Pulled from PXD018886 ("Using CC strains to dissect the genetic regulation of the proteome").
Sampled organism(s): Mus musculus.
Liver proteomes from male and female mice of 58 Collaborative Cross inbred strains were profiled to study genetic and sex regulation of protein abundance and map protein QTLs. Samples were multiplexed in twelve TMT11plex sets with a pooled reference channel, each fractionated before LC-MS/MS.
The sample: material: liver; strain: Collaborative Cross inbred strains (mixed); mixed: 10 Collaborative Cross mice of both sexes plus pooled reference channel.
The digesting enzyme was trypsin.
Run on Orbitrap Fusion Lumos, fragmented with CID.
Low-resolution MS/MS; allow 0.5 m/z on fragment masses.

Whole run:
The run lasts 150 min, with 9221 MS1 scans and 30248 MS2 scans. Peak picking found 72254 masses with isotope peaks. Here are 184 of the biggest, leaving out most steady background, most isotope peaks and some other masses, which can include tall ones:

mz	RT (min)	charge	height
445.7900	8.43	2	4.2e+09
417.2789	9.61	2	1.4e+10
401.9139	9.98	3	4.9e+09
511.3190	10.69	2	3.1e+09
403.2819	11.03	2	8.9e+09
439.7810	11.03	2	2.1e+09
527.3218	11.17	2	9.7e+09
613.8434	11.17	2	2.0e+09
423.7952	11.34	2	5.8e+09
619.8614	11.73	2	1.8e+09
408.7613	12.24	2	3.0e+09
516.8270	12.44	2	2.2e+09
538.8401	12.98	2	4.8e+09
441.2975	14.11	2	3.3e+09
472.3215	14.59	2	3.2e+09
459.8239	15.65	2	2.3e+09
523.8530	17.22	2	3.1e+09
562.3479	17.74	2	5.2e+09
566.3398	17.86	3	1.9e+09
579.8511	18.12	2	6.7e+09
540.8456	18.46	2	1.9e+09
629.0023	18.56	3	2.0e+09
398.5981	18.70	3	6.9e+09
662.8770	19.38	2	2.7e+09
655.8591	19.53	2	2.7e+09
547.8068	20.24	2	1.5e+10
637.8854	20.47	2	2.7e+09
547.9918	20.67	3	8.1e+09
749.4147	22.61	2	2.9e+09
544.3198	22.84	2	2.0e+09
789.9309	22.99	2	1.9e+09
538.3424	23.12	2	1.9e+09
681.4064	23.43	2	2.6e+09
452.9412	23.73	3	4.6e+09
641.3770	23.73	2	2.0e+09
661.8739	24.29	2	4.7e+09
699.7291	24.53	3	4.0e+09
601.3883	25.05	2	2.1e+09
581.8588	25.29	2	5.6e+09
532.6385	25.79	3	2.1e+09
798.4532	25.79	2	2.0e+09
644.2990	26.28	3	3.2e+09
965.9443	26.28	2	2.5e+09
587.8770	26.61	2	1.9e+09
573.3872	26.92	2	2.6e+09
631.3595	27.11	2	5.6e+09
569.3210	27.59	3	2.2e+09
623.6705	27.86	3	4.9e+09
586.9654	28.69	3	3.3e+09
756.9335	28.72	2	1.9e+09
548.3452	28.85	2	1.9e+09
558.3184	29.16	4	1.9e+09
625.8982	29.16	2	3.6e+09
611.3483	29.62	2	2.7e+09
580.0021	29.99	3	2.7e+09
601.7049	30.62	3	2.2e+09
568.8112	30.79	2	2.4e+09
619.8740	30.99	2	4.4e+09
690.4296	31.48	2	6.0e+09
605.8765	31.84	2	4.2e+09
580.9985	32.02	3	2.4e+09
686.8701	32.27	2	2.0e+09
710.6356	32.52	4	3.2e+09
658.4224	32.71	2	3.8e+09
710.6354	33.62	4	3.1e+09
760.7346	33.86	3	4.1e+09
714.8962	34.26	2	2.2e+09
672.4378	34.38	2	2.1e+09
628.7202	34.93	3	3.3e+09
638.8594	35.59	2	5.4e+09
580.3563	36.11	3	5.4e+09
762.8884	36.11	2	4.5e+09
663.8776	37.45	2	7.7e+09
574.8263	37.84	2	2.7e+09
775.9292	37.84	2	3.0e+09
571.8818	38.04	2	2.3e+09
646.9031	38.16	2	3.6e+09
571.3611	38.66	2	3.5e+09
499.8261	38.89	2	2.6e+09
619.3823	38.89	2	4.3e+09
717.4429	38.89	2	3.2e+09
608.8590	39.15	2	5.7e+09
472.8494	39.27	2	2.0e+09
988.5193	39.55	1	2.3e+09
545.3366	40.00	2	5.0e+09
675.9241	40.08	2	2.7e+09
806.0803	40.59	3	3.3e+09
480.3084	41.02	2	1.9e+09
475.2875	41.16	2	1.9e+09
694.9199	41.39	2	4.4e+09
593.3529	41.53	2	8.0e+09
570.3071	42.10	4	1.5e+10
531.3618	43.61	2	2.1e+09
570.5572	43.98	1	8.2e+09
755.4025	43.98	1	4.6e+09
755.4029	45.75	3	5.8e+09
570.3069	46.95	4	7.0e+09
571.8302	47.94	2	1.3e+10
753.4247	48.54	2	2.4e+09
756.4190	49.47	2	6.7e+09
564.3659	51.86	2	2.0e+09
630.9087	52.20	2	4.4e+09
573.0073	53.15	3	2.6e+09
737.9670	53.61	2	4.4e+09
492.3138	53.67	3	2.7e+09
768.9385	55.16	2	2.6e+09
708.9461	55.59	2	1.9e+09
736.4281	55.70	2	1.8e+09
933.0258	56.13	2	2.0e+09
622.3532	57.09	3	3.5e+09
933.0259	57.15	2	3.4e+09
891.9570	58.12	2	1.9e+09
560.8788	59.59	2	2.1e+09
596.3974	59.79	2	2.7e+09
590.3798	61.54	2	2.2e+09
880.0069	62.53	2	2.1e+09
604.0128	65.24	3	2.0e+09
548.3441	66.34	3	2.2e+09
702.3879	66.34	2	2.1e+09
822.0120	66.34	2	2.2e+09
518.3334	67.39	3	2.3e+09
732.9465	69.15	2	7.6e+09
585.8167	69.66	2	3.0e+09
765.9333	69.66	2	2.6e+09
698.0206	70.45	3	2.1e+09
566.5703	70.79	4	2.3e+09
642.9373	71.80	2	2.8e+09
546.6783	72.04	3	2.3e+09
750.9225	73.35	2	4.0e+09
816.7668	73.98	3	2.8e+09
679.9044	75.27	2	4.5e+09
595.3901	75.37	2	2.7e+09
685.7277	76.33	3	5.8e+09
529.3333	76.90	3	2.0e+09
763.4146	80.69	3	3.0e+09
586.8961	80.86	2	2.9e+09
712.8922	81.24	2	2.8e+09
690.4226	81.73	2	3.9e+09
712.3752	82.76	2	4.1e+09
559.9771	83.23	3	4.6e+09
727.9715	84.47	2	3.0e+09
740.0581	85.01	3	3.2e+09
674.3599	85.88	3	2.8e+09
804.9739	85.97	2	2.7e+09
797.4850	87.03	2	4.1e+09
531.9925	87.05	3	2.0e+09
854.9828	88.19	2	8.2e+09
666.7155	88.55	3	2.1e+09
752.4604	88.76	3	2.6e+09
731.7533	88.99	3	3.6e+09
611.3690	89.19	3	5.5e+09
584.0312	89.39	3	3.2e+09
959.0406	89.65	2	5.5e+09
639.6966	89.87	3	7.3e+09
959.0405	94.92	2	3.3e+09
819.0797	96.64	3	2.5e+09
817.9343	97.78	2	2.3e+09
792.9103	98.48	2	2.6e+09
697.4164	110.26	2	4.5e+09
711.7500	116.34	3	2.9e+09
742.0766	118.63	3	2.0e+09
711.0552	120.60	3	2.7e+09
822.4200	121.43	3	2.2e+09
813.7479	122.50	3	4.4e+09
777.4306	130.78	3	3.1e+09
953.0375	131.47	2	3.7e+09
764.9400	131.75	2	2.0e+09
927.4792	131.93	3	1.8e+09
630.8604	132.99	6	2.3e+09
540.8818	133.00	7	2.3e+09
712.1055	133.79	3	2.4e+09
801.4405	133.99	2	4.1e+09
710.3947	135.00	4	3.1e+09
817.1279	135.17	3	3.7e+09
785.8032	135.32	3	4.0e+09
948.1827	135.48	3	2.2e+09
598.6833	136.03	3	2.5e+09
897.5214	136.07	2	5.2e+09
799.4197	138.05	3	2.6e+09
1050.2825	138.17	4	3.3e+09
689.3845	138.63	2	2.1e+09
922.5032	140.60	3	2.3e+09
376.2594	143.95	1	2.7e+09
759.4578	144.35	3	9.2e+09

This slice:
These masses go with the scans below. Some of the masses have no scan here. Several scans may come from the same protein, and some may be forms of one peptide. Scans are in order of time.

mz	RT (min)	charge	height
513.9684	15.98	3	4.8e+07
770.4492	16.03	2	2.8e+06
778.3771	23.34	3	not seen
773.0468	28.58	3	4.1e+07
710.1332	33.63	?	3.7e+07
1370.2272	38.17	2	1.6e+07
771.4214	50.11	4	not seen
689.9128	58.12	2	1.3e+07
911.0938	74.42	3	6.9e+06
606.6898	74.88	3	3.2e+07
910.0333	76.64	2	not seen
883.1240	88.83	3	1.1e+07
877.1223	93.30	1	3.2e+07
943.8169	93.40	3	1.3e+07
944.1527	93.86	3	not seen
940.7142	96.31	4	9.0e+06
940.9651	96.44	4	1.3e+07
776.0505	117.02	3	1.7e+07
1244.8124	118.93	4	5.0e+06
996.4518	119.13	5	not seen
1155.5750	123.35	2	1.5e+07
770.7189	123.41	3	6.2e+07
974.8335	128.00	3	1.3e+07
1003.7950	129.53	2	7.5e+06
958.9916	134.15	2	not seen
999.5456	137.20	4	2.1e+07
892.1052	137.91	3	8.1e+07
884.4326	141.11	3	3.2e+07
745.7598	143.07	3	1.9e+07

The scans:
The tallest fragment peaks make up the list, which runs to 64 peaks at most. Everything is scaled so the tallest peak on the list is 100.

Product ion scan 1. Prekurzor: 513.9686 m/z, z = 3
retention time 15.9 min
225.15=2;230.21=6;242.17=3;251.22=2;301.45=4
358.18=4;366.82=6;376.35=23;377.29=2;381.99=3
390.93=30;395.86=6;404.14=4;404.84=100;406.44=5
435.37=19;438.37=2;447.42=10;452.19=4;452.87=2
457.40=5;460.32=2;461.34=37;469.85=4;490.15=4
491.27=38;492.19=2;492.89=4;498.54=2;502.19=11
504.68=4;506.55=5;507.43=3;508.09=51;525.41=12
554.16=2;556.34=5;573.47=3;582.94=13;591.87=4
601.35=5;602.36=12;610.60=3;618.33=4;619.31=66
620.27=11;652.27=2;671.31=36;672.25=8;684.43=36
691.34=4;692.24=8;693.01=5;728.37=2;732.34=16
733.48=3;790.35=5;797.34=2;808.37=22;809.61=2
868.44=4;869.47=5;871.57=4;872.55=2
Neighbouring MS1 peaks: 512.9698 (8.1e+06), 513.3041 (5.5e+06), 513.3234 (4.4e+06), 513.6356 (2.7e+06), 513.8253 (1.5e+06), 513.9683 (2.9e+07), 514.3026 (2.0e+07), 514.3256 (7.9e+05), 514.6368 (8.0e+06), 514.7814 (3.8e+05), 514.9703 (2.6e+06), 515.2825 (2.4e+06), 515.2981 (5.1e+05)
What it could be: {"[TMT6plex]-QVVDHLQDK[TMT6plex]": 0.99}
Protein: Cis-retinol/3alpha hydroxysterol short-chain dehydrogenase-like protein (Rdh16f2, Q8K3M1)
Peak identities:
376.35 → y1 +K[TMT6plex]
491.27 → y2 +D
619.31 → y3 +Q
732.34 → y4 +L
366.82 → y4++
869.47 → y5 +H
435.37 → y5++
492.89 → y6++ +D
591.87 → y8++ +VV
457.40 → b2 +[TMT6plex]-QV
556.34 → b3 +V
671.31 → b4 +D
808.37 → b5 +H
404.84 → b5++
461.34 → b6++ +L
525.41 → b7++ +Q
601.35 → y3-H2O
602.36 → y3-NH3
790.35 → b5-H2O
582.94 → b8++ or y8-H2O++
508.09 → p-H2O+++
377.29 → y1 isotope
492.19 → y2 isotope
620.27 → y3 isotope
672.25 → b4 isotope
733.48 → y4 isotope

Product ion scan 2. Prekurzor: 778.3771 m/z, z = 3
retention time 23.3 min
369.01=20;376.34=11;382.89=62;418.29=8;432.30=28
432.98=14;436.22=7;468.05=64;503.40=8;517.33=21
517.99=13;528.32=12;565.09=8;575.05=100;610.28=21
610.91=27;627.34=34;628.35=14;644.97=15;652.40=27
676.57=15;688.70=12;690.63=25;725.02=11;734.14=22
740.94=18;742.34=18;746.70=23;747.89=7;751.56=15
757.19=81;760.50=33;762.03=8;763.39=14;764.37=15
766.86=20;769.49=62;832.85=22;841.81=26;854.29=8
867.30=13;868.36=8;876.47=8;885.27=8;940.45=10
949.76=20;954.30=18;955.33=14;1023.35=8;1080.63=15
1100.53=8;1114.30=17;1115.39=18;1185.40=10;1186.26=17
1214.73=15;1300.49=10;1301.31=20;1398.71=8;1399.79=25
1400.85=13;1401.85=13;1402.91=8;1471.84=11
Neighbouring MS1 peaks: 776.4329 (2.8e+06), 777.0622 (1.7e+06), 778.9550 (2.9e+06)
What it could be: {"[TMT6plex]-GLQVHVAVDAC[Carbamidomethyl]SSQSEM[Oxidation]NR": 0.99}
Protein: Isochorismatase domain-containing protein 2B (Isoc2b, Q9DCC7)
Peak identities:
436.22 → y3 +M[Oxidation]NR
565.09 → y4 +E
652.40 → y5 +S
867.30 → y7 +SQ
954.30 → y8 +S
1114.30 → y9 +C[Carbamidomethyl]
1185.40 → y10 +A
1300.49 → y11 +D
854.29 → y15++
528.32 → b3 +[TMT6plex]-GLQ
627.34 → b4 +V
764.37 → b5 +H
382.89 → b5++
432.30 → b6++ +V
468.05 → b7++ +A
517.33 → b8++ +V
575.05 → b9++ +D
690.63 → b11++ +AC[Carbamidomethyl]
734.14 → b12++ +S
841.81 → b14++ +SQ
885.27 → b15++ +S
949.76 → b16++ +E
1023.35 → b17++ +M[Oxidation]
418.29 → y3-H2O
763.39 → y6-NH3
725.02 → b12-H2O++
940.45 → b16-H2O++
610.28 → b10++ or b4-NH3
628.35 → b4 isotope
868.36 → y7 isotope
955.33 → y8 isotope

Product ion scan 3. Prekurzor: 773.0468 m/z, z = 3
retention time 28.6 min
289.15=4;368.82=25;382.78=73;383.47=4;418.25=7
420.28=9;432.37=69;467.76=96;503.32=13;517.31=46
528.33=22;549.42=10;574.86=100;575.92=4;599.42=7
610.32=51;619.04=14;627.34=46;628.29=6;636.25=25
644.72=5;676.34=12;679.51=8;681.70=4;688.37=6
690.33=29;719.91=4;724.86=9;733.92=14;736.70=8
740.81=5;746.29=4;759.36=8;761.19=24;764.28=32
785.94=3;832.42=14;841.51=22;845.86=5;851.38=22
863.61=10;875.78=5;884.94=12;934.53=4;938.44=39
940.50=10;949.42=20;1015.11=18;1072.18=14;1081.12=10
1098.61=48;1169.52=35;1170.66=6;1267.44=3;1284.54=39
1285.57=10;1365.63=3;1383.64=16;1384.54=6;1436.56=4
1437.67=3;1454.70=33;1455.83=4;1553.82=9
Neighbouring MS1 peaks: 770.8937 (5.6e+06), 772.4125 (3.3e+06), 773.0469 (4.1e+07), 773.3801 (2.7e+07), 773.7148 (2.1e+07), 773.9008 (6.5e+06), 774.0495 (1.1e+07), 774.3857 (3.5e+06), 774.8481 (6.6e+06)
Relative to scan 2, the neutral mass is about 15.99 Da lighter. Recurring here: scan 2's b7++, b8++, b9++, b11++, b12++, b14++, b15++ and b16++. Moved by the same mass, divided by the ion's charge: scan 2's b17++ to 1015.11, y3 to 420.28, y4 to 549.42, y5 to 636.25, y7 to 851.38.
What it could be: {"[TMT6plex]-GLQVHVAVDAC[Carbamidomethyl]SSQSEMNR": 0.99}
Protein: Isochorismatase domain-containing protein 2B (Isoc2b, Q9DCC7)
Peak identities:
289.15 → y2 +NR
420.28 → y3 +M
549.42 → y4 +E
636.25 → y5 +S
764.28 → y6 +Q
851.38 → y7 +S
938.44 → y8 +S
1098.61 → y9 +C[Carbamidomethyl]
1169.52 → y10 +A
1284.54 → y11 +D
1383.64 → y12 +V
1454.70 → y13 +A
845.86 → y15++ +HV
528.33 → b3 +[TMT6plex]-GLQ
627.34 → b4 +V
863.61 → b6 +HV
432.37 → b6++
934.53 → b7 +A
467.76 → b7++
517.31 → b8++ +V
574.86 → b9++ +D
610.32 → b10++ +A
690.33 → b11++ +C[Carbamidomethyl]
733.92 → b12++ +S
841.51 → b14++ +SQ
884.94 → b15++ +S
949.42 → b16++ +E
1015.11 → b17++ +M
1072.18 → b18++ +N
1267.44 → y11-NH3
1365.63 → y12-H2O
1436.56 → y13-H2O
724.86 → b12-H2O++
832.42 → b14-H2O++
940.50 → b16-H2O++
599.42 → a4
382.78 → b5++ or y6++
1553.82 → b13 or y14
628.29 → b4 isotope
1170.66 → y10 isotope
1285.57 → y11 isotope
1384.54 → y12 isotope
1437.67 → y13-H2O isotope
1455.83 → y13 isotope

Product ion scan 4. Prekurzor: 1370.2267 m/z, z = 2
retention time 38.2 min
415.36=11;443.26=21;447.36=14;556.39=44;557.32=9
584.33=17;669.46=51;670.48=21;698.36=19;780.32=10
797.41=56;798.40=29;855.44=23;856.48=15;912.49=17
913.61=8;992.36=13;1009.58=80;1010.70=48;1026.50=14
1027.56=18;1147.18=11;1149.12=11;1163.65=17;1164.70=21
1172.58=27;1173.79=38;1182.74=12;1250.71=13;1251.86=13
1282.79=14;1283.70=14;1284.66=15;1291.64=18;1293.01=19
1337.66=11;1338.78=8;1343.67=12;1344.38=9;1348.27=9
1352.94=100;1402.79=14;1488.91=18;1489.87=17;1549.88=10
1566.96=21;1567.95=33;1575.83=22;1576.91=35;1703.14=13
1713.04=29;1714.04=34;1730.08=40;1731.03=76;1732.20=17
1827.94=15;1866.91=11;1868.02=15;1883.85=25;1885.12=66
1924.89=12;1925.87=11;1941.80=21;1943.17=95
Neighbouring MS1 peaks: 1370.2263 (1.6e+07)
What it could be: {"[TMT6plex]-NVIIWGNHSSTQYPDVNHAK[TMT6plex] as its M+1 isotope": 0.70, "[TMT6plex]-NVIIWGNHSSTQ[Deamidated]YPDVNHAK[TMT6plex]": 0.15, "[TMT6plex]-NVIIWGN[Deamidated]HSSTQYPDVNHAK[TMT6plex]": 0.05, "[TMT6plex]-NVIIWGNHSSTQYPDVN[Deamidated]HAK[TMT6plex]": 0.05}
Protein: Malate dehydrogenase, cytoplasmic (Mdh1, P14152)
Peak identities, taking the likeliest candidate:
447.36 → y2 +AK[TMT6plex]
584.33 → y3 +H
698.36 → y4 +N
797.41 → y5 +V
1009.58 → y7 +PD
1172.58 → y8 +Y
1488.91 → y11 +STQ
1575.83 → y12 +S
1713.04 → y13 +H
1883.85 → y15 +GN
443.26 → b2 +[TMT6plex]-NV
556.39 → b3 +I
669.46 → b4 +I
855.44 → b5 +W
1026.50 → b7 +GN
1163.65 → b8 +H
1250.71 → b9 +S
1337.66 → b10 +S
1566.96 → b12 +TQ
1730.08 → b13 +Y
1941.80 → b15 +PD
1866.91 → y15-NH3
1549.88 → b12-NH3
1924.89 → b15-NH3
415.36 → a2
912.49 → y6 or b6
557.32 → b3 isotope
670.48 → b4 isotope
798.40 → y5 isotope
856.48 → b5 isotope
1010.70 → y7 isotope
1251.86 → b9 isotope
1338.78 → b10 isotope
1489.87 → y11 isotope
1714.04 → y13 isotope
1868.02 → y15-NH3 isotope
1925.87 → b15-NH3 isotope

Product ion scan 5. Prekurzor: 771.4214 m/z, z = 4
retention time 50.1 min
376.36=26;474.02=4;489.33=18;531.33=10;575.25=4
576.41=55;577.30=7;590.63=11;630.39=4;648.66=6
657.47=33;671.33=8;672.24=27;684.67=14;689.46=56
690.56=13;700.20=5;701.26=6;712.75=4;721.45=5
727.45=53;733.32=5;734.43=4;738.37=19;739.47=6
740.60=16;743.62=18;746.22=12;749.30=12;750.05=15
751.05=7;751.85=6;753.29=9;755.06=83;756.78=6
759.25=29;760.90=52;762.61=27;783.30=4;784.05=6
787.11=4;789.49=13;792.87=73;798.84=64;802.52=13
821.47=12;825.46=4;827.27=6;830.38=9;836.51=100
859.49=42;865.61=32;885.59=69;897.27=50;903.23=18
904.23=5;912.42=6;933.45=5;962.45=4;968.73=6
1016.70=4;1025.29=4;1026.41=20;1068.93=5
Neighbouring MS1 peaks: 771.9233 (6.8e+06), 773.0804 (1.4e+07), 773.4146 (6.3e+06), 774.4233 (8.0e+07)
What it could be: {"[TMT6plex]-DK[TMT6plex]EDDGGHSLEQPGQQTLISLK[TMT6plex]": 0.99}
Protein: Lymphocyte-specific protein 1 (Lsp1, P19973)
Peak identities:
376.36 → y1 +K[TMT6plex]
489.33 → y2 +L
576.41 → y3 +S
689.46 → y4 +I
802.52 → y5 +L
721.45 → y11++
531.33 → b5++
821.47 → b11++
885.59 → b12++ +Q
590.63 → b12+++
962.45 → b14++ +PG
1026.41 → b15++ +Q
684.67 → b15+++
727.45 → b16+++ +Q
798.84 → b18+++ +TL
836.51 → b19+++ +I
865.61 → b20+++ +S
903.23 → b21+++ +L
577.30 → y3 isotope
690.56 → y4 isotope

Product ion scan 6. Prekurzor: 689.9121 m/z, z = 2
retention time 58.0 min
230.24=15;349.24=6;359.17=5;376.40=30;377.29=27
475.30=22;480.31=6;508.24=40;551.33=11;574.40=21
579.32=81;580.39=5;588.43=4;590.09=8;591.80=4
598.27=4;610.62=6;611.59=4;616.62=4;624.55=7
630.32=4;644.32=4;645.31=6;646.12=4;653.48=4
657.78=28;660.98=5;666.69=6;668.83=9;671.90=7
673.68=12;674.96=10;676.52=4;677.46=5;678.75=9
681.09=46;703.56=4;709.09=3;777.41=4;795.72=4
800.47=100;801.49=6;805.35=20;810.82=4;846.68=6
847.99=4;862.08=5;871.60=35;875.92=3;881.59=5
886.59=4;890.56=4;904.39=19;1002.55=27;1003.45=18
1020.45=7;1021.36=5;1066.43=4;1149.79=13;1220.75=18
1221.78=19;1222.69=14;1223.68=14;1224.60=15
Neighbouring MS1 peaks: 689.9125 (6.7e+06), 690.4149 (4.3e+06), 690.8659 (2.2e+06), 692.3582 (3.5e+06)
What it could be: {"[TMT6plex]-FMAPEVVK[TMT6plex]": 0.99}
Protein: Peripheral plasma membrane protein CASK (Cask, O70589)
Peak identities:
376.40 → y1 +K[TMT6plex]
475.30 → y2 +V
574.40 → y3 +V
703.56 → y4 +E
800.47 → y5 +P
871.60 → y6 +A
1002.55 → y7 +M
508.24 → b2 +[TMT6plex]-FM
579.32 → b3 +A
805.35 → b5 +PE
904.39 → b6 +V
359.17 → y1-NH3
886.59 → b6-H2O
349.24 → a1
480.31 → a2
551.33 → a3
777.41 → a5
681.09 → p-H2O++
580.39 → b3 isotope
801.49 → y5 isotope

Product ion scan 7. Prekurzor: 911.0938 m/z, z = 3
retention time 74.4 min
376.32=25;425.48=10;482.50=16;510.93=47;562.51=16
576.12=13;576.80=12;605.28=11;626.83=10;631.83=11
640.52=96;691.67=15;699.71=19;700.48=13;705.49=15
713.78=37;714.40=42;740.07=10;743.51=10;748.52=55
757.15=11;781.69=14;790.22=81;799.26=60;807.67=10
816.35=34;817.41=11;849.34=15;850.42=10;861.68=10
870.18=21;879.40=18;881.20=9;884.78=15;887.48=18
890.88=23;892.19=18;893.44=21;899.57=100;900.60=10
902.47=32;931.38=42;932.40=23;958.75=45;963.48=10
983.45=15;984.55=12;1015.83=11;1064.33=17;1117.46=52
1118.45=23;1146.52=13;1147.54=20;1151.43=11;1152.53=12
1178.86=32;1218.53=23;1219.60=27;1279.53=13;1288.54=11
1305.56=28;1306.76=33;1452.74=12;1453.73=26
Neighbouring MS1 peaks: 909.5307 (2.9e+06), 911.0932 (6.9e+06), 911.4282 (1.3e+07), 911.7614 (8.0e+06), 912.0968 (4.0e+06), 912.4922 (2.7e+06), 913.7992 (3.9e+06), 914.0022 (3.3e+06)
What it could be: {"[TMT6plex]-FFTSHNGMQFSTWDND[Dehydrated]NDK[TMT6plex]": 0.80, "[TMT6plex]-FFTSHNGMQFSTWD[Dehydrated]NDNDK[TMT6plex]": 0.05, "another sequence or form": 0.15}
Protein: Fibrinogen gamma chain (Fgg, Q8VCM7)
Peak identities, taking the likeliest candidate:
376.32 → y1 +K[TMT6plex]
605.28 → y3 +ND
816.35 → y5 +ND[Dehydrated]
931.38 → y6 +D
1117.46 → y7 +W
1218.53 → y8 +T
1305.56 → y9 +S
1452.74 → y10 +F
884.78 → y13++ +GMQ
849.34 → b5
425.48 → b5++
963.48 → b6 +N
482.50 → b6++
510.93 → b7++ +G
1151.43 → b8 +M
1279.53 → b9 +Q
640.52 → b9++
713.78 → b10++ +F
958.75 → b14++
1178.86 → b18++
1288.54 → y9-NH3
748.52 → b11-H2O++
817.41 → y5 isotope
850.42 → b5 isotope
932.40 → y6 isotope
1118.45 → y7 isotope

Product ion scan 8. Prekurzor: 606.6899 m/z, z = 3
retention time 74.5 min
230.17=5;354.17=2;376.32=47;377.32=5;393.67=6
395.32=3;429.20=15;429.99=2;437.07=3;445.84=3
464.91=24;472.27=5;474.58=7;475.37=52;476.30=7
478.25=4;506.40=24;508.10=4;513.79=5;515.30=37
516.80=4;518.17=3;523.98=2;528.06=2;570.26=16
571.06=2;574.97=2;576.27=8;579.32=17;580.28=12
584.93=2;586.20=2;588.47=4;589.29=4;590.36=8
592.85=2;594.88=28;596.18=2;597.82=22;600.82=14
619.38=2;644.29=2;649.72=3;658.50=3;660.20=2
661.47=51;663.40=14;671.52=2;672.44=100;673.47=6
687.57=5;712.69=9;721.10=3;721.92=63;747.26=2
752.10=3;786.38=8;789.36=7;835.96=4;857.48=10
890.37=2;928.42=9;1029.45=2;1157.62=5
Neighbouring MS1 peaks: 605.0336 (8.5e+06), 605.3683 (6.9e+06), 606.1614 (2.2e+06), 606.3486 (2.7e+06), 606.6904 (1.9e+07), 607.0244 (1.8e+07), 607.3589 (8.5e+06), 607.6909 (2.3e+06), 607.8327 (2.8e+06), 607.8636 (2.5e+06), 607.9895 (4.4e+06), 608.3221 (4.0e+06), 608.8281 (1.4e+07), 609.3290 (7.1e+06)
What it could be: {"[TMT6plex]-TENIVAATQWVK[TMT6plex]": 0.99}
Protein: Cis-retinol/3alpha hydroxysterol short-chain dehydrogenase-like protein (Rdh16f2, Q8K3M1)
Peak identities:
376.32 → y1 +K[TMT6plex]
475.37 → y2 +V
661.47 → y3 +W
789.36 → y4 +Q
890.37 → y5 +T
516.80 → y7++ +AA
687.57 → b4
786.38 → b5 +V
857.48 → b6 +A
429.20 → b6++
928.42 → b7 +A
464.91 → b7++
1029.45 → b8 +T
515.30 → b8++
1157.62 → b9 +Q
579.32 → b9++
672.44 → b10++ +W
721.92 → b11++ +V
506.40 → b8-H2O++
570.26 → b9-H2O++
663.40 → b10-H2O++
600.82 → p-H2O+++
377.32 → y1 isotope
476.30 → y2 isotope

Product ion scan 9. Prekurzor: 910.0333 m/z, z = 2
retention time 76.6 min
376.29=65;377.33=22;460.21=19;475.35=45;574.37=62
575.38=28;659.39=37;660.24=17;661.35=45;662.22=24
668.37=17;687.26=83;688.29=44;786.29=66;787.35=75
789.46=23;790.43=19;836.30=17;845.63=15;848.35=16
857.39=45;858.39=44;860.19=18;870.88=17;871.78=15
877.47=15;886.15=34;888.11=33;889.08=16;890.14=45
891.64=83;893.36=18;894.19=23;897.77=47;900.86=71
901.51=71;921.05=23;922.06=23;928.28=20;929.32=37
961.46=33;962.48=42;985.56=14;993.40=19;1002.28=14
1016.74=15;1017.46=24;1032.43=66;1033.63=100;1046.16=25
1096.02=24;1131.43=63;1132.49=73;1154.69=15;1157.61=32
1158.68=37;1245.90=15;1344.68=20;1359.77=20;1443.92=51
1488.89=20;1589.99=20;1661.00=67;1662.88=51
Against scan 8, the neutral mass is about 1.00 Da heavier. The peaks in common include scan 8's b4, b5, b6, b7, y1, y2 and y3.
What it could be: {"[TMT6plex]-TENIVAATQ[Deamidated]WVK[TMT6plex]": 0.80, "[TMT6plex]-TEN[Deamidated]IVAATQWVK[TMT6plex]": 0.05, "another sequence or form": 0.15}
Protein: Cis-retinol/3alpha hydroxysterol short-chain dehydrogenase-like protein (Rdh16f2, Q8K3M1)
Peak identities, taking the likeliest candidate:
376.29 → y1 +K[TMT6plex]
475.35 → y2 +V
661.35 → y3 +W
891.64 → y5 +TQ[Deamidated]
962.48 → y6 +A
1033.63 → y7 +A
1132.49 → y8 +V
1245.90 → y9 +I
1359.77 → y10 +N
1488.89 → y11 +E
460.21 → b2 +[TMT6plex]-TE
574.37 → b3 +N
687.26 → b4 +I
786.29 → b5 +V
857.39 → b6 +A
928.28 → b7 +A
1158.68 → b9 +TQ[Deamidated]
1344.68 → b10 +W
1443.92 → b11 +V
659.39 → a4
900.86 → p-H2O++
377.33 → y1 isotope
575.38 → b3 isotope
662.22 → y3 isotope
688.29 → b4 isotope

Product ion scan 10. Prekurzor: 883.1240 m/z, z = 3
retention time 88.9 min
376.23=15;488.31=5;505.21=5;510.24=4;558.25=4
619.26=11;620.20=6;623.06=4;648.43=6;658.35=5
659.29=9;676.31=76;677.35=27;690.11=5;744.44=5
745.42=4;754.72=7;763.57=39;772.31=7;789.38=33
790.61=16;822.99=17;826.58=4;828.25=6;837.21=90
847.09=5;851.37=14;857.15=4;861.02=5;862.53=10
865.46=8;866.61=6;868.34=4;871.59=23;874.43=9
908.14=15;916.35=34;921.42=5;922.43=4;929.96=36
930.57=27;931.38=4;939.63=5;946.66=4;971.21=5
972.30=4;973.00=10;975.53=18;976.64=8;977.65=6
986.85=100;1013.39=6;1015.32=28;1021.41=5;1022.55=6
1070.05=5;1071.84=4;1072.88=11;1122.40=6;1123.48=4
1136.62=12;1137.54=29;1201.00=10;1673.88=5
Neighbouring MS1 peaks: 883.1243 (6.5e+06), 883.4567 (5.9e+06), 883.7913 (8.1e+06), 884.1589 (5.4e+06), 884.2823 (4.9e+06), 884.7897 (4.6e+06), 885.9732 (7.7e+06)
What it could be: {"[TMT6plex]-EGFGHLS[Dehydrated]PTGTTEFWLGNEK[TMT6plex]": 0.70, "[TMT6plex]-E[Dehydrated]GFGHLSPTGTTEFWLGNEK[TMT6plex]": 0.05, "another sequence or form": 0.25}
Protein: Fibrinogen gamma chain (Fgg, Q8VCM7), if the peptide is right
Peak identities, taking the likeliest candidate:
376.23 → y1 +K[TMT6plex]
505.21 → y2 +E
619.26 → y3 +N
676.31 → y4 +G
789.38 → y5 +L
975.53 → y6 +W
1137.54 → b9
648.43 → b11++ +GT
763.57 → b13++ +TE
837.21 → b14++ +F
929.96 → b15++ +W
986.85 → b16++ +L
1015.32 → b17++ +G
1136.62 → b19++ +NE
658.35 → y4-H2O
659.29 → y4-NH3
772.31 → y5-NH3
677.35 → y4 isotope
976.64 → y6 isotope

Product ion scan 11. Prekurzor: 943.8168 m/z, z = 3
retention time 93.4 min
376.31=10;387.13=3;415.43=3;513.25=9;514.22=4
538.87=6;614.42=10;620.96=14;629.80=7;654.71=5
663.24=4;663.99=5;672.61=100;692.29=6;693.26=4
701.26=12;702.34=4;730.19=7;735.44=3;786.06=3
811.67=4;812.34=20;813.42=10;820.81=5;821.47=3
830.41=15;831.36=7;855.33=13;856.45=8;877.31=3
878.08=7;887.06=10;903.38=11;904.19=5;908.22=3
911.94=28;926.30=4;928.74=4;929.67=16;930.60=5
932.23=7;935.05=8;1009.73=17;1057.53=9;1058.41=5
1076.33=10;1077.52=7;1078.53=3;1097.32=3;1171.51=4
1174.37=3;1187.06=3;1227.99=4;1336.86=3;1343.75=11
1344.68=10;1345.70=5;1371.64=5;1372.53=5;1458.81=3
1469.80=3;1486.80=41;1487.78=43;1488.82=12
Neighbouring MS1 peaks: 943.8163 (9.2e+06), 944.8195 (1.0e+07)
What it could be: {"[TMT6plex]-VEYAYSDNSLDPGLFVESTHK[TMT6plex]": 0.99}
Protein: Max-like protein X (Mlx, O08609)
Peak identities:
376.31 → y1 +K[TMT6plex]
513.25 → y2 +H
614.42 → y3 +T
701.26 → y4 +S
830.41 → y5 +E
929.67 → y6 +V
1076.33 → y7 +F
538.87 → y7++
1343.75 → y10 +PGL
672.61 → y10++
1458.81 → y11 +D
887.06 → y14++ +NSL
692.29 → b4
855.33 → b5 +Y
1057.53 → b7 +SD
1171.51 → b8 +N
1371.64 → b10 +SL
1486.80 → b11 +D
693.26 → b4 isotope
702.34 → y4 isotope
831.36 → y5 isotope
856.45 → b5 isotope
930.60 → y6 isotope
1058.41 → b7 isotope
1077.52 → y7 isotope
1344.68 → y10 isotope
1372.53 → b10 isotope
1487.78 → b11 isotope

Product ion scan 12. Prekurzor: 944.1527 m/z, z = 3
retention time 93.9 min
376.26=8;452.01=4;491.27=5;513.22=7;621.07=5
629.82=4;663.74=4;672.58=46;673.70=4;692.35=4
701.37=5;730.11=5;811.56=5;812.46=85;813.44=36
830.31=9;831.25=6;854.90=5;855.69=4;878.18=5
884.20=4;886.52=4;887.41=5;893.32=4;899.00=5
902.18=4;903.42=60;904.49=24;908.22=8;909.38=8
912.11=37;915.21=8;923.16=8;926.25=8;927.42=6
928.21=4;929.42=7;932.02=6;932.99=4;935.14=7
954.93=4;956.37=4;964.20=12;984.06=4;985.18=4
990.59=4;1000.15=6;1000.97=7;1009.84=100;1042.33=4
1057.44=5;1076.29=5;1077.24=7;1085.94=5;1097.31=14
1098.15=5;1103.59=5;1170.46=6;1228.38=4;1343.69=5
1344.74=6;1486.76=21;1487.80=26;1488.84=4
What it could be: {"[TMT6plex]-VEYAYSDNSLDPGLFVESTHK[TMT6plex] as its M+1 isotope": 0.98}
Protein: Max-like protein X (Mlx, O08609)
Peak identities:
376.26 → y1 +K[TMT6plex]
513.22 → y2 +H
701.37 → y4 +ST
830.31 → y5 +E
929.42 → y6 +V
1343.69 → y10
672.58 → y10++
692.35 → b4
1057.44 → b7 +YSD
1486.76 → b11
831.25 → y5 isotope

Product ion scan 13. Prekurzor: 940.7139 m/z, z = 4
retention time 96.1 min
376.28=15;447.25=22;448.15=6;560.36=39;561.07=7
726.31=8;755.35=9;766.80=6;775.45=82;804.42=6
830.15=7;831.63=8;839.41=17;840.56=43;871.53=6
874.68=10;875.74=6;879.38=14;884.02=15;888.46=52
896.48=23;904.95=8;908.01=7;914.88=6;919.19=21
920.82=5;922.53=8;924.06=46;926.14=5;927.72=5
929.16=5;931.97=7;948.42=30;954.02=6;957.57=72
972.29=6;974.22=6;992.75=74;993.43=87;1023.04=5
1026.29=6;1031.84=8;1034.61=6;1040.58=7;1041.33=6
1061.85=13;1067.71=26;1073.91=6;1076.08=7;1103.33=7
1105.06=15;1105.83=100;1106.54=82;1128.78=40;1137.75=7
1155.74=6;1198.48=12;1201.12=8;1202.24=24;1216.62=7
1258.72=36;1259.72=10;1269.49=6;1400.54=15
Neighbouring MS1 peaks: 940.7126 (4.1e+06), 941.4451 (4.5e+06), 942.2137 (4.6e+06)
What it could be: {"[TMT6plex]-TNDGGLAAGSPAMHVASFAPEPC[Carbamidomethyl]TDNSDSLIAK[TMT6plex]": 0.90}
Protein: A-kinase anchor protein 8 (Akap8, Q9DBR0)
Peak identities:
376.28 → y1 +K[TMT6plex]
447.25 → y2 +A
775.45 → y12++
888.46 → y14++ +PE
924.06 → y15++ +A
896.48 → y23+++
755.35 → b14++
884.02 → b17++ +VAS
957.57 → b18++ +F
993.43 → b19++ +A
948.42 → b18-H2O++
560.36 → y3 or b3
840.56 → b16++ or y21+++
1067.71 → y30+++ or y18-H2O++
1105.83 → b21++ or y31+++
448.15 → y2 isotope

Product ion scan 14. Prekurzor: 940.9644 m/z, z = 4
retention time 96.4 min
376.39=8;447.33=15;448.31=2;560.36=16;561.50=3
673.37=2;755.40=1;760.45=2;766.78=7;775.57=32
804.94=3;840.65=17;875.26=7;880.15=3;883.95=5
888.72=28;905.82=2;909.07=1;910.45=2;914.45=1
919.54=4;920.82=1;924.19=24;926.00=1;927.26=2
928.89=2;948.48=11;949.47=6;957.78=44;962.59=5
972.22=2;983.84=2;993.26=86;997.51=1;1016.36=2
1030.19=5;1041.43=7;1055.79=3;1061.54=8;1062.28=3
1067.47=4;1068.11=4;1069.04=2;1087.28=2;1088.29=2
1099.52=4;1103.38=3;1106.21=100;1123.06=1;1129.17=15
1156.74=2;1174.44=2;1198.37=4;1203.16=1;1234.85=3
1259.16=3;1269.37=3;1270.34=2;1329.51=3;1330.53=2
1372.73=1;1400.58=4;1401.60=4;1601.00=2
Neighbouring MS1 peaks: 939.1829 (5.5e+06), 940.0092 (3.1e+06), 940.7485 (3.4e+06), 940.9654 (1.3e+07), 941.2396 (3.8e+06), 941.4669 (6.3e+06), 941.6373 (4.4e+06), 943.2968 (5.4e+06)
What it could be: {"[TMT6plex]-TNDGGLAAGSPAMHVASFAPEPC[Carbamidomethyl]TDNSDSLIAK[TMT6plex] as its M+1 isotope": 0.90}
Protein: A-kinase anchor protein 8 (Akap8, Q9DBR0)
Peak identities:
376.39 → y1 +K[TMT6plex]
447.33 → y2 +A
673.37 → y4 +LI
760.45 → y5 +S
962.59 → y7 +SD
775.57 → y12++
888.72 → y14++ +PE
924.19 → y15++ +A
804.94 → b15++
883.95 → b17++ +AS
957.78 → b18++ +F
993.26 → b19++ +A
1234.85 → b23++
948.48 → b18-H2O++
560.36 → y3 or b3
840.65 → b16++ or y21+++
1106.21 → b21++ or y31+++
448.31 → y2 isotope

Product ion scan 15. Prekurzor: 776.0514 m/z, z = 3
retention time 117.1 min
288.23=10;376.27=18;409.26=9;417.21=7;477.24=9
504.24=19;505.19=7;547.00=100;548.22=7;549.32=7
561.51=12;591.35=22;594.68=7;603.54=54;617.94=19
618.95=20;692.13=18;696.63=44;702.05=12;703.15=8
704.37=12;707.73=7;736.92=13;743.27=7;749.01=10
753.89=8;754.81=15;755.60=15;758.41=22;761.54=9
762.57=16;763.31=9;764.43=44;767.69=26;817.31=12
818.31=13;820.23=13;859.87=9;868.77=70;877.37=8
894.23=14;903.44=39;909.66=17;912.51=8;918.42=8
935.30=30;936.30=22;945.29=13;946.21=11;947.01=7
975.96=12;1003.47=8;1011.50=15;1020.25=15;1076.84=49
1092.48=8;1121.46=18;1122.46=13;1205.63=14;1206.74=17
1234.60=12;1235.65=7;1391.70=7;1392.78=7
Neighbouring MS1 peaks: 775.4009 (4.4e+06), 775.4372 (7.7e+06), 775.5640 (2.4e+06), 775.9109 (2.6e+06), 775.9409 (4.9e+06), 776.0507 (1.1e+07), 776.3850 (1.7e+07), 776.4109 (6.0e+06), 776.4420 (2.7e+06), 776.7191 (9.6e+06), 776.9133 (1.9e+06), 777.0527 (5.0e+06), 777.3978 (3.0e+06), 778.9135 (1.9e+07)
What it could be: {"[TMT6plex]-LC[Carbamidomethyl]SNIQM[Oxidation]LWDQTSSEIR": 0.99}
Protein: Cis-retinol/3alpha hydroxysterol short-chain dehydrogenase-like protein (Rdh16f2, Q8K3M1)
Peak identities:
288.23 → y2 +IR
417.21 → y3 +E
504.24 → y4 +S
591.35 → y5 +S
692.13 → y6 +T
820.23 → y7 +Q
935.30 → y8 +D
1121.46 → y9 +W
561.51 → y9++
1234.60 → y10 +L
617.94 → y10++
755.60 → y12++ +QM[Oxidation]
912.51 → y15++ +SNI
704.37 → b4
817.31 → b5 +I
945.29 → b6 +Q
1092.48 → b7 +M[Oxidation]
547.00 → b7++
1205.63 → b8 +L
603.54 → b8++
1391.70 → b9 +W
696.63 → b9++
753.89 → b10++ +D
818.31 → b11++ +Q
1020.25 → b15++
1076.84 → b16++ +I
868.77 → y14++ or b12++
505.19 → y4 isotope
936.30 → y8 isotope
1122.46 → y9 isotope
1235.65 → y10 isotope
1392.78 → b9 isotope

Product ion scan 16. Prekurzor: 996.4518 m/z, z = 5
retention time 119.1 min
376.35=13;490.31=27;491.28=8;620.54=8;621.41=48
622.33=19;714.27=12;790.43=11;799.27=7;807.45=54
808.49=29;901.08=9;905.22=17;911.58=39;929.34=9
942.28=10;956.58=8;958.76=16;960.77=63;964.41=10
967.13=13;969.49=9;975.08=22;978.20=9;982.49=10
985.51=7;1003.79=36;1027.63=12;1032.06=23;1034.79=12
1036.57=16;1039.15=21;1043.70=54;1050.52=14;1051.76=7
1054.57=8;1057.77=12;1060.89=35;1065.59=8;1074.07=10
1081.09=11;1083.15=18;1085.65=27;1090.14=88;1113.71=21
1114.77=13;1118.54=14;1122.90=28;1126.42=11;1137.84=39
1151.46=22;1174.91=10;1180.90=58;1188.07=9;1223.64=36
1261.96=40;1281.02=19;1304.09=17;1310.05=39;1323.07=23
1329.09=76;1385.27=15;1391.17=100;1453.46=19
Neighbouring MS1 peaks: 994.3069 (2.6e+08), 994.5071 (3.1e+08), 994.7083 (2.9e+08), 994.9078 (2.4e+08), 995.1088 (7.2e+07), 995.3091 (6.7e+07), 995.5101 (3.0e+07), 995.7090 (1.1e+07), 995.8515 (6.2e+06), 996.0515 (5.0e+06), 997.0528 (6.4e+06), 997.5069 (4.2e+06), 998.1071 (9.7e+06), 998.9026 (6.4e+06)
What it could be: {"[TMT6plex]-FFTSHN[Deamidated]GMQFSTWDNDNDK[TMT6plex]FEGNC[Carbamidomethyl]AEQDGSGWWMNK[TMT6plex] as its M+2 isotope": 0.50, "[TMT6plex]-FFTSHNGMQFSTWDNDNDK[TMT6plex]FEGNC[Carbamidomethyl]AEQDGSGWWMNK[TMT6plex] as its M+3 isotope": 0.35, "another sequence or form": 0.15}
Protein: Fibrinogen gamma chain (Fgg, Q8VCM7)
Peak identities, taking the likeliest candidate:
376.35 → y1 +K[TMT6plex]
490.31 → y2 +N
621.41 → y3 +M
807.45 → y4 +W
1050.52 → y6 +GW
956.58 → y14++
964.41 → b6
1188.07 → b18++
911.58 → b19+++ +K[TMT6plex]
960.77 → b20+++ +F
1003.79 → b21+++ +E
1060.89 → b23+++ +GN
1180.90 → b26+++ +C[Carbamidomethyl]AE
1223.64 → b27+++ +Q
1261.96 → b28+++ +D
1310.05 → b30+++ +GS
790.43 → y4-NH3
1137.84 → b25+++ or y7
491.28 → y2 isotope
622.33 → y3 isotope

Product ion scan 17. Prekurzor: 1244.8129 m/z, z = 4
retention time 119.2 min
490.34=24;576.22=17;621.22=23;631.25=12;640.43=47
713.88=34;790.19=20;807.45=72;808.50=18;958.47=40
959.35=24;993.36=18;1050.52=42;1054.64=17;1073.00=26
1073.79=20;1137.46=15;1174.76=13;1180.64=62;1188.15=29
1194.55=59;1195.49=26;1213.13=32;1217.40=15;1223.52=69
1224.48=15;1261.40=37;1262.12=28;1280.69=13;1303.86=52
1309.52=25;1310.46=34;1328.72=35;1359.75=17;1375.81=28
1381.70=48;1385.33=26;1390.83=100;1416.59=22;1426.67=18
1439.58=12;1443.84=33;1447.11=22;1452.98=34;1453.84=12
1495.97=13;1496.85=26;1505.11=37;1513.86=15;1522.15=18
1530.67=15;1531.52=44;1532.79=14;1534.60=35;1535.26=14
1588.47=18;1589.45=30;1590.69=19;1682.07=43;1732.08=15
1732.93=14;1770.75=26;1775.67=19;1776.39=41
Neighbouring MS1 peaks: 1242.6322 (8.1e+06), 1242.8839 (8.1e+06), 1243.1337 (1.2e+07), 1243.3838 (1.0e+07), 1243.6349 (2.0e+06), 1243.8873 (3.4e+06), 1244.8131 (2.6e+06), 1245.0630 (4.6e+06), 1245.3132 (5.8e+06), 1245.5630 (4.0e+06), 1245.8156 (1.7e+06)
What it could be: {"[TMT6plex]-FFTSHNGMQFSTWDNDNDK[TMT6plex]FEGNC[Carbamidomethyl]AEQDGSGWWMNK[TMT6plex] as its M+1 isotope": 0.85, "another sequence or form": 0.15}
Protein: Fibrinogen gamma chain (Fgg, Q8VCM7)
Peak identities:
490.34 → y2 +NK[TMT6plex]
621.22 → y3 +M
807.45 → y4 +W
993.36 → y5 +W
1050.52 → y6 +G
1137.46 → y7 +S
1194.55 → y8 +G
1309.52 → y9 +D
1530.67 → y22++
1588.47 → y23++ +D
1732.08 → y25++ +TW
1775.67 → y26++ +S
576.22 → b8++
640.43 → b9++ +Q
1426.67 → b10 +F
713.88 → b10++
1513.86 → b11 +S
958.47 → b14++ +TWD
1073.00 → b16++ +ND
1439.58 → b20++
1532.79 → b22++ +EG
1261.40 → b28+++
808.50 → y4 isotope
1195.49 → y8 isotope

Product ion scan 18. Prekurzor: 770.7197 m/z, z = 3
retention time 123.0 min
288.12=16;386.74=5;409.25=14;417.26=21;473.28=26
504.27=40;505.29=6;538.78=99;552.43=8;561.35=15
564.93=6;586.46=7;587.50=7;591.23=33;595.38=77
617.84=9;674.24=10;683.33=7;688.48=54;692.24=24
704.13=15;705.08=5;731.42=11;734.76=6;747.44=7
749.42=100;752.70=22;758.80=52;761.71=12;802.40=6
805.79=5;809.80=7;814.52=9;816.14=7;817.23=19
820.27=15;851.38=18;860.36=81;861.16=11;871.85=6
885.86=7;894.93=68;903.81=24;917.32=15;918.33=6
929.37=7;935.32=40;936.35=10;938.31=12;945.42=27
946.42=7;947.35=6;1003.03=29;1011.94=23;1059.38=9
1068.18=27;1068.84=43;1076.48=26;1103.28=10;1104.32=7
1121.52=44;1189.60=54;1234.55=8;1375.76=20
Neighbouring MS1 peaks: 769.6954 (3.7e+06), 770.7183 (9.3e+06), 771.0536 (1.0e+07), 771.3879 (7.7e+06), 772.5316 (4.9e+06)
Relative to scan 15, the neutral mass is about 16.00 Da lighter. Recurring here: scan 15's y5, y6, y7, y8, y9, y9++, y10 and y10++. Moved by the same mass, divided by the ion's charge: scan 15's b7 to 1076.48, b7++ to 538.78, b8 to 1189.60, b8++ to 595.38, b9 to 1375.76.
What it could be: {"[TMT6plex]-LC[Carbamidomethyl]SNIQMLWDQTSSEIR": 0.99}
Protein: Cis-retinol/3alpha hydroxysterol short-chain dehydrogenase-like protein (Rdh16f2, Q8K3M1)
Peak identities:
288.12 → y2 +IR
417.26 → y3 +E
504.27 → y4 +S
591.23 → y5 +S
692.24 → y6 +T
820.27 → y7 +Q
935.32 → y8 +D
1121.52 → y9 +W
561.35 → y9++
1234.55 → y10 +L
617.84 → y10++
683.33 → y11++ +M
747.44 → y12++ +Q
704.13 → b4
817.23 → b5 +I
409.25 → b5++
945.42 → b6 +Q
473.28 → b6++
1076.48 → b7 +M
538.78 → b7++
1189.60 → b8 +L
595.38 → b8++
1375.76 → b9 +W
688.48 → b9++
809.80 → b11++ +DQ
860.36 → b12++ +T
903.81 → b13++ +S
1011.94 → b15++ +SE
1068.84 → b16++ +I
802.40 → y7-H2O
552.43 → y9-H2O++
586.46 → b8-H2O++
851.38 → b12-H2O++
894.93 → b13-H2O++
938.31 → b14-H2O++
1003.03 → b15-H2O++
674.24 → y6-H2O or y11-H2O++
917.32 → y8-H2O or a6
1059.38 → b7-NH3 or b16-H2O++
505.29 → y4 isotope
705.08 → b4 isotope
936.35 → y8 isotope
946.42 → b6 isotope

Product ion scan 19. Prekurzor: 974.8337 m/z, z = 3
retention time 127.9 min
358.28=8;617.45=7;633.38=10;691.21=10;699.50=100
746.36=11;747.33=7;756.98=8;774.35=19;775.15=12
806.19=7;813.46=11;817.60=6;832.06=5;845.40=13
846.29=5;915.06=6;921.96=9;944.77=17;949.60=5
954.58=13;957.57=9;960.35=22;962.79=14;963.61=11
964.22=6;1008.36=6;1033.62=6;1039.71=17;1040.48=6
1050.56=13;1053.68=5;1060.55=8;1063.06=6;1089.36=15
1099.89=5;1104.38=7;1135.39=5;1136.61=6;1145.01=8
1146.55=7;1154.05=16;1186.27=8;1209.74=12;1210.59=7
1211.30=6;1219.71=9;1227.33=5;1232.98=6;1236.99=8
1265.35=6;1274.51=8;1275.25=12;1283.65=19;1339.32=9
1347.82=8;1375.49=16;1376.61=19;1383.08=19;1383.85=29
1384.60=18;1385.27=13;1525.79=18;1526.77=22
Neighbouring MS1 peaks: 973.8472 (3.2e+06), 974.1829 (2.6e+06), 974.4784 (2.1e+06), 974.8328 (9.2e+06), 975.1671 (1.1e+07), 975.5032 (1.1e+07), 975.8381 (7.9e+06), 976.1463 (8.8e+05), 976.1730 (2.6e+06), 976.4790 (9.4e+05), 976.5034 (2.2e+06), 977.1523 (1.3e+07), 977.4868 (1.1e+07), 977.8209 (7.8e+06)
What it could be: {"[TMT6plex]-QQFLVYC[Carbamidomethyl]EIDGSGNGWTVLQK[TMT6plex], carrying a sodium ion in place of a proton (+21.982 Da) at an undetermined site": 0.90}
Protein: Fibrinogen gamma chain (Fgg, Q8VCM7)
Peak identities:
617.45 → y3 +LQK[TMT6plex]
817.60 → y5 +TV
1060.55 → y7 +GW
1375.49 → y11
756.98 → y12++ +D[Cation:Na]
813.46 → y13++ +I
1039.71 → y16++ +YC[Carbamidomethyl]E
1089.36 → y17++ +V
633.38 → b3 +[TMT6plex]-QQF
746.36 → b4 +L
845.40 → b5 +V
1008.36 → b6 +Y
774.35 → b10++
960.35 → b15++
1053.68 → b16++ +W
699.50 → y4-NH3
1136.61 → y18-H2O++
358.28 → b1 or y1-H2O
747.33 → b4 isotope

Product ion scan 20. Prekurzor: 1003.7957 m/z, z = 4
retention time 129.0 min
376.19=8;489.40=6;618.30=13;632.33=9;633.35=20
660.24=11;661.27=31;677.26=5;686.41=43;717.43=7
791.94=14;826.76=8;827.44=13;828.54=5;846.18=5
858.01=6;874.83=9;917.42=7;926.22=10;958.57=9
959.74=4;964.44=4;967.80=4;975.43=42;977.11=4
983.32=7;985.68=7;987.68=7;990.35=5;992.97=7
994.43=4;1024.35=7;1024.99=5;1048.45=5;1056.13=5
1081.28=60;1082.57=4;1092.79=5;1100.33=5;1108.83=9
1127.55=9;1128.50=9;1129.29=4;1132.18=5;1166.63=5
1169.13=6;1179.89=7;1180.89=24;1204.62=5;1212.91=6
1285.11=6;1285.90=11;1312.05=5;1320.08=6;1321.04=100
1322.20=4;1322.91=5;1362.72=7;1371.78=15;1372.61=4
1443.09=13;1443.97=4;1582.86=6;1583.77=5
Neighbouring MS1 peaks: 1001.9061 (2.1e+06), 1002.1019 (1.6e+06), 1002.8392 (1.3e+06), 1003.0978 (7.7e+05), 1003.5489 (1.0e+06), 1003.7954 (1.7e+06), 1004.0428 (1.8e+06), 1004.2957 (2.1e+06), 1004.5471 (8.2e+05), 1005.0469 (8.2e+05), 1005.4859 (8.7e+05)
What it could be: {"[TMT6plex]-EAVRPSAVGEGQGDPPGDVLPTPLAPM[Oxidation]PLAEVELK[TMT6plex] as its M+1 isotope": 0.90}
Protein: GRIP1-associated protein 1 (Gripap1, Q8VD04)
Peak identities:
376.19 → y1 +K[TMT6plex]
489.40 → y2 +L
618.30 → y3 +E
717.43 → y4 +V
1127.55 → y8
1371.78 → y10 +PM[Oxidation]
686.41 → y10++
827.44 → y13++ +PLA
926.22 → y15++ +PT
1166.63 → y20++
1582.86 → b14
791.94 → b14++
975.43 → b18++
1024.35 → b19++ +V
1081.28 → b20++ +L
1285.11 → b24++
1321.04 → b25++ +A
1443.09 → b27++ +PM[Oxidation]
1372.61 → y10 isotope
1583.77 → b14 isotope

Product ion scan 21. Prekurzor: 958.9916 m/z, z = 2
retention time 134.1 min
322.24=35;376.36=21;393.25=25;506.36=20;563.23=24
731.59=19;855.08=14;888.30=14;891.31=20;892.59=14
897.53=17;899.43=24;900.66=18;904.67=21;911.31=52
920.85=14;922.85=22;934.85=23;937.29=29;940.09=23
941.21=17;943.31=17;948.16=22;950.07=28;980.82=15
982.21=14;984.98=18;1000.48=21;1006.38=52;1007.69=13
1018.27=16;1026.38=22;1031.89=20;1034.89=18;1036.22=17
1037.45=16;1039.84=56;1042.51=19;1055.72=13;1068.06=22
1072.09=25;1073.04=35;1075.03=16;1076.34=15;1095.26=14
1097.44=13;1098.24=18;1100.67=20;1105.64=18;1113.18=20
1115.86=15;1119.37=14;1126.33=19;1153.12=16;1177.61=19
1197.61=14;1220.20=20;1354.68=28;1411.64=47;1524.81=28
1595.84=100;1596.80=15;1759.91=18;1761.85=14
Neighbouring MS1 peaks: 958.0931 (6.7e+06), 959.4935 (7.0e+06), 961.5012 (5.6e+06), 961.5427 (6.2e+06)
What it could be: {"[TMT6plex]-YLGPAC[Carbamidomethyl]DLTLFDFR": 0.99}
Protein: Methyl-CpG-binding domain protein 1 (Mbd1, Q9Z2E2)
Peak identities:
322.24 → y2 +FR
911.31 → y7
1026.38 → y8 +D
1354.68 → y11 +PAC[Carbamidomethyl]
1411.64 → y12 +G
1524.81 → y13 +L
393.25 → b1 +[TMT6plex]-Y
506.36 → b2 +L
563.23 → b3 +G
731.59 → b5 +PA
891.31 → b6 +C[Carbamidomethyl]
1006.38 → b7 +D
1119.37 → b8 +L
1595.84 → b12
950.07 → p-H2O++
1596.80 → b12 isotope

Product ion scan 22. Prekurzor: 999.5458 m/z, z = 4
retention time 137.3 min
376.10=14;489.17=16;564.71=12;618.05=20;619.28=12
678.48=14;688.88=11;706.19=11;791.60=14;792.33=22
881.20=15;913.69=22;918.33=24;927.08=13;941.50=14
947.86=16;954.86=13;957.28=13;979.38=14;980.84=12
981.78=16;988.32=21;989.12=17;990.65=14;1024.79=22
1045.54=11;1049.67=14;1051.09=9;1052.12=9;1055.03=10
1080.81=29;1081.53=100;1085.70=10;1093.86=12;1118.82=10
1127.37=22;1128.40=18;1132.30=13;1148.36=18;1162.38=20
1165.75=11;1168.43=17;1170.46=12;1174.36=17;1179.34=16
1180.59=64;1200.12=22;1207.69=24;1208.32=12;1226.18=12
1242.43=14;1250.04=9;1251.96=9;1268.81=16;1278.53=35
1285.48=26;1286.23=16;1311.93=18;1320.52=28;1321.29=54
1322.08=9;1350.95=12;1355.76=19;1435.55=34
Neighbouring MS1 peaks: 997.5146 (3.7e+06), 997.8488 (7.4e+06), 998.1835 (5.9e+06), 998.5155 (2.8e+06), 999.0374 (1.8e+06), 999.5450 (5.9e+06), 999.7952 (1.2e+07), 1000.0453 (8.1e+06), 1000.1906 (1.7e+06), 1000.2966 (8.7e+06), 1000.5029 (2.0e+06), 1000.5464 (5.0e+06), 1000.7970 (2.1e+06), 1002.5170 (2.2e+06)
What it could be: {"[TMT6plex]-EAVRPSAVGEGQGDPPGDVLPTPLAPMPLAEVELK[TMT6plex]": 0.90}
Protein: GRIP1-associated protein 1 (Gripap1, Q8VD04)
Peak identities:
376.10 → y1 +K[TMT6plex]
489.17 → y2 +L
618.05 → y3 +E
1127.37 → y8
1081.53 → y18++
791.60 → b14++
1080.81 → b20++
1180.59 → b22++ +PT
1320.52 → b25++ +PLA
1208.32 → b10-NH3
1128.40 → y8 isotope

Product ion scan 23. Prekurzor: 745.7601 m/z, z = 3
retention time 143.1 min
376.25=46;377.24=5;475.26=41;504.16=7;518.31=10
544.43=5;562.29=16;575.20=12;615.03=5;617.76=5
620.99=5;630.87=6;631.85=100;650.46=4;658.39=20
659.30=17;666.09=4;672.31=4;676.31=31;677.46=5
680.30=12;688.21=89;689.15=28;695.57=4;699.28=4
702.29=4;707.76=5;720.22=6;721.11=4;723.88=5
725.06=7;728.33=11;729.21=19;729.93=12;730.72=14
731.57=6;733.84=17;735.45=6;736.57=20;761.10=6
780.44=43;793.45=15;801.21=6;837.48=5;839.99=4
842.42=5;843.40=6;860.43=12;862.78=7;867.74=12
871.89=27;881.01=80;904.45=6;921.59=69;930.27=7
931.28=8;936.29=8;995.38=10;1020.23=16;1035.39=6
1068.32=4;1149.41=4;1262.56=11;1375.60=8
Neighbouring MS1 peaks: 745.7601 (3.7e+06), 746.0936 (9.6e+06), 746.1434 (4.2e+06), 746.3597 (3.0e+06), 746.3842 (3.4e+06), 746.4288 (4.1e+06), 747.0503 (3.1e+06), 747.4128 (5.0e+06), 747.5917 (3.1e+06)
What it could be: {"[TMT6plex]-ESFLDDVNLILANSVK[TMT6plex]": 0.99}
Protein: Transcription initiation factor TFIID subunit 1 (Taf1, Q80UV9)
Peak identities:
376.25 → y1 +K[TMT6plex]
475.26 → y2 +V
562.29 → y3 +S
676.31 → y4 +N
860.43 → y6 +LA
650.46 → y10++
707.76 → y11++ +D
936.29 → b6
1035.39 → b7 +V
518.31 → b7++
1149.41 → b8 +N
1262.56 → b9 +L
631.85 → b9++
1375.60 → b10 +I
688.21 → b10++
780.44 → b12++ +LA
837.48 → b13++ +N
881.01 → b14++ +S
658.39 → y4-H2O
842.42 → y6-H2O
843.40 → y6-NH3
871.89 → b14-H2O++
921.59 → b15-H2O++
793.45 → a5
575.20 → b3-H2O or b8++
377.24 → y1 isotope
677.46 → y4 isotope

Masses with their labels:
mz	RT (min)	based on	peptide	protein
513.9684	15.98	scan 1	[TMT6plex]-QVVDHLQDK[TMT6plex]	Rdh16f2
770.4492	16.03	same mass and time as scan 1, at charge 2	[TMT6plex]-QVVDHLQDK[TMT6plex]	Rdh16f2
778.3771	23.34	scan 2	[TMT6plex]-GLQVHVAVDAC[Carbamidomethyl]SSQSEM[Oxidation]NR	Isoc2b
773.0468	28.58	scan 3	[TMT6plex]-GLQVHVAVDAC[Carbamidomethyl]SSQSEMNR	Isoc2b
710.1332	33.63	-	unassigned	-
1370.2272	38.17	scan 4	[TMT6plex]-NVIIWGNHSSTQYPDVNHAK[TMT6plex] as its M+1 isotope (uncertain)	Mdh1
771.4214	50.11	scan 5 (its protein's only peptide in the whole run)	[TMT6plex]-DK[TMT6plex]EDDGGHSLEQPGQQTLISLK[TMT6plex]	Lsp1 (rests on one peptide)
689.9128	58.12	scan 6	[TMT6plex]-FMAPEVVK[TMT6plex]	Cask
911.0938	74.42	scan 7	[TMT6plex]-FFTSHNGMQFSTWDND[Dehydrated]NDK[TMT6plex] (site uncertain)	Fgg
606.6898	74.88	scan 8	[TMT6plex]-TENIVAATQWVK[TMT6plex]	Rdh16f2
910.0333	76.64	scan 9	[TMT6plex]-TENIVAATQ[Deamidated]WVK[TMT6plex] (uncertain)	Rdh16f2
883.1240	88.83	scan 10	[TMT6plex]-EGFGHLS[Dehydrated]PTGTTEFWLGNEK[TMT6plex] (uncertain)	Fgg, if the peptide is right
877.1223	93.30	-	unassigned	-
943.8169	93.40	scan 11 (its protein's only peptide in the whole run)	[TMT6plex]-VEYAYSDNSLDPGLFVESTHK[TMT6plex]	Mlx (rests on one peptide)
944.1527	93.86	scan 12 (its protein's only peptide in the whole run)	[TMT6plex]-VEYAYSDNSLDPGLFVESTHK[TMT6plex] as its M+1 isotope	Mlx (rests on one peptide)
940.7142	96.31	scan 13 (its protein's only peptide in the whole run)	[TMT6plex]-TNDGGLAAGSPAMHVASFAPEPC[Carbamidomethyl]TDNSDSLIAK[TMT6plex]	Akap8 (rests on one peptide)
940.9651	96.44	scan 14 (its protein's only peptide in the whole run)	[TMT6plex]-TNDGGLAAGSPAMHVASFAPEPC[Carbamidomethyl]TDNSDSLIAK[TMT6plex] as its M+1 isotope	Akap8 (rests on one peptide)
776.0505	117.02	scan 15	[TMT6plex]-LC[Carbamidomethyl]SNIQM[Oxidation]LWDQTSSEIR	Rdh16f2
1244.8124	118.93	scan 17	[TMT6plex]-FFTSHNGMQFSTWDNDNDK[TMT6plex]FEGNC[Carbamidomethyl]AEQDGSGWWMNK[TMT6plex] as its M+1 isotope	Fgg
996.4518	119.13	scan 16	[TMT6plex]-FFTSHN[Deamidated]GMQFSTWDNDNDK[TMT6plex]FEGNC[Carbamidomethyl]AEQDGSGWWMNK[TMT6plex] as its M+2 isotope (uncertain)	Fgg
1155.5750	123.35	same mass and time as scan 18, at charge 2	[TMT6plex]-LC[Carbamidomethyl]SNIQMLWDQTSSEIR	Rdh16f2
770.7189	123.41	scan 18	[TMT6plex]-LC[Carbamidomethyl]SNIQMLWDQTSSEIR	Rdh16f2
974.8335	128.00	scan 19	[TMT6plex]-QQFLVYC[Carbamidomethyl]EIDGSGNGWTVLQK[TMT6plex] + a sodium ion in place of a proton (+21.982 Da) (site open)	Fgg
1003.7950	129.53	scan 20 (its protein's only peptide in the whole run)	[TMT6plex]-EAVRPSAVGEGQGDPPGDVLPTPLAPM[Oxidation]PLAEVELK[TMT6plex] as its M+1 isotope	Gripap1 (rests on one peptide)
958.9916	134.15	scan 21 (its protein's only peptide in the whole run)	[TMT6plex]-YLGPAC[Carbamidomethyl]DLTLFDFR	Mbd1 (rests on one peptide)
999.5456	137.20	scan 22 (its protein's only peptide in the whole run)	[TMT6plex]-EAVRPSAVGEGQGDPPGDVLPTPLAPMPLAEVELK[TMT6plex]	Gripap1 (rests on one peptide)
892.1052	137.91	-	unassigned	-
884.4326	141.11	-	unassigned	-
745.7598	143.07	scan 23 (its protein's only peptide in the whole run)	[TMT6plex]-ESFLDDVNLILANSVK[TMT6plex]	Taf1 (rests on one peptide)

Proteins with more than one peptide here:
- Scans 1, 8, 9, 15 and 18: 3 peptides of Cis-retinol/3alpha hydroxysterol short-chain dehydrogenase-like protein (Rdh16f2, Q8K3M1). These scans cover residues 22-30, 87-98 and 220-236 of its 318 residues.
- Scans 7, 16, 17 and 19: 3 peptides of Fibrinogen gamma chain (Fgg, Q8VCM7). These scans cover residues 201-221 and 328-363 of its 436 residues. Scan 10 may belong here too.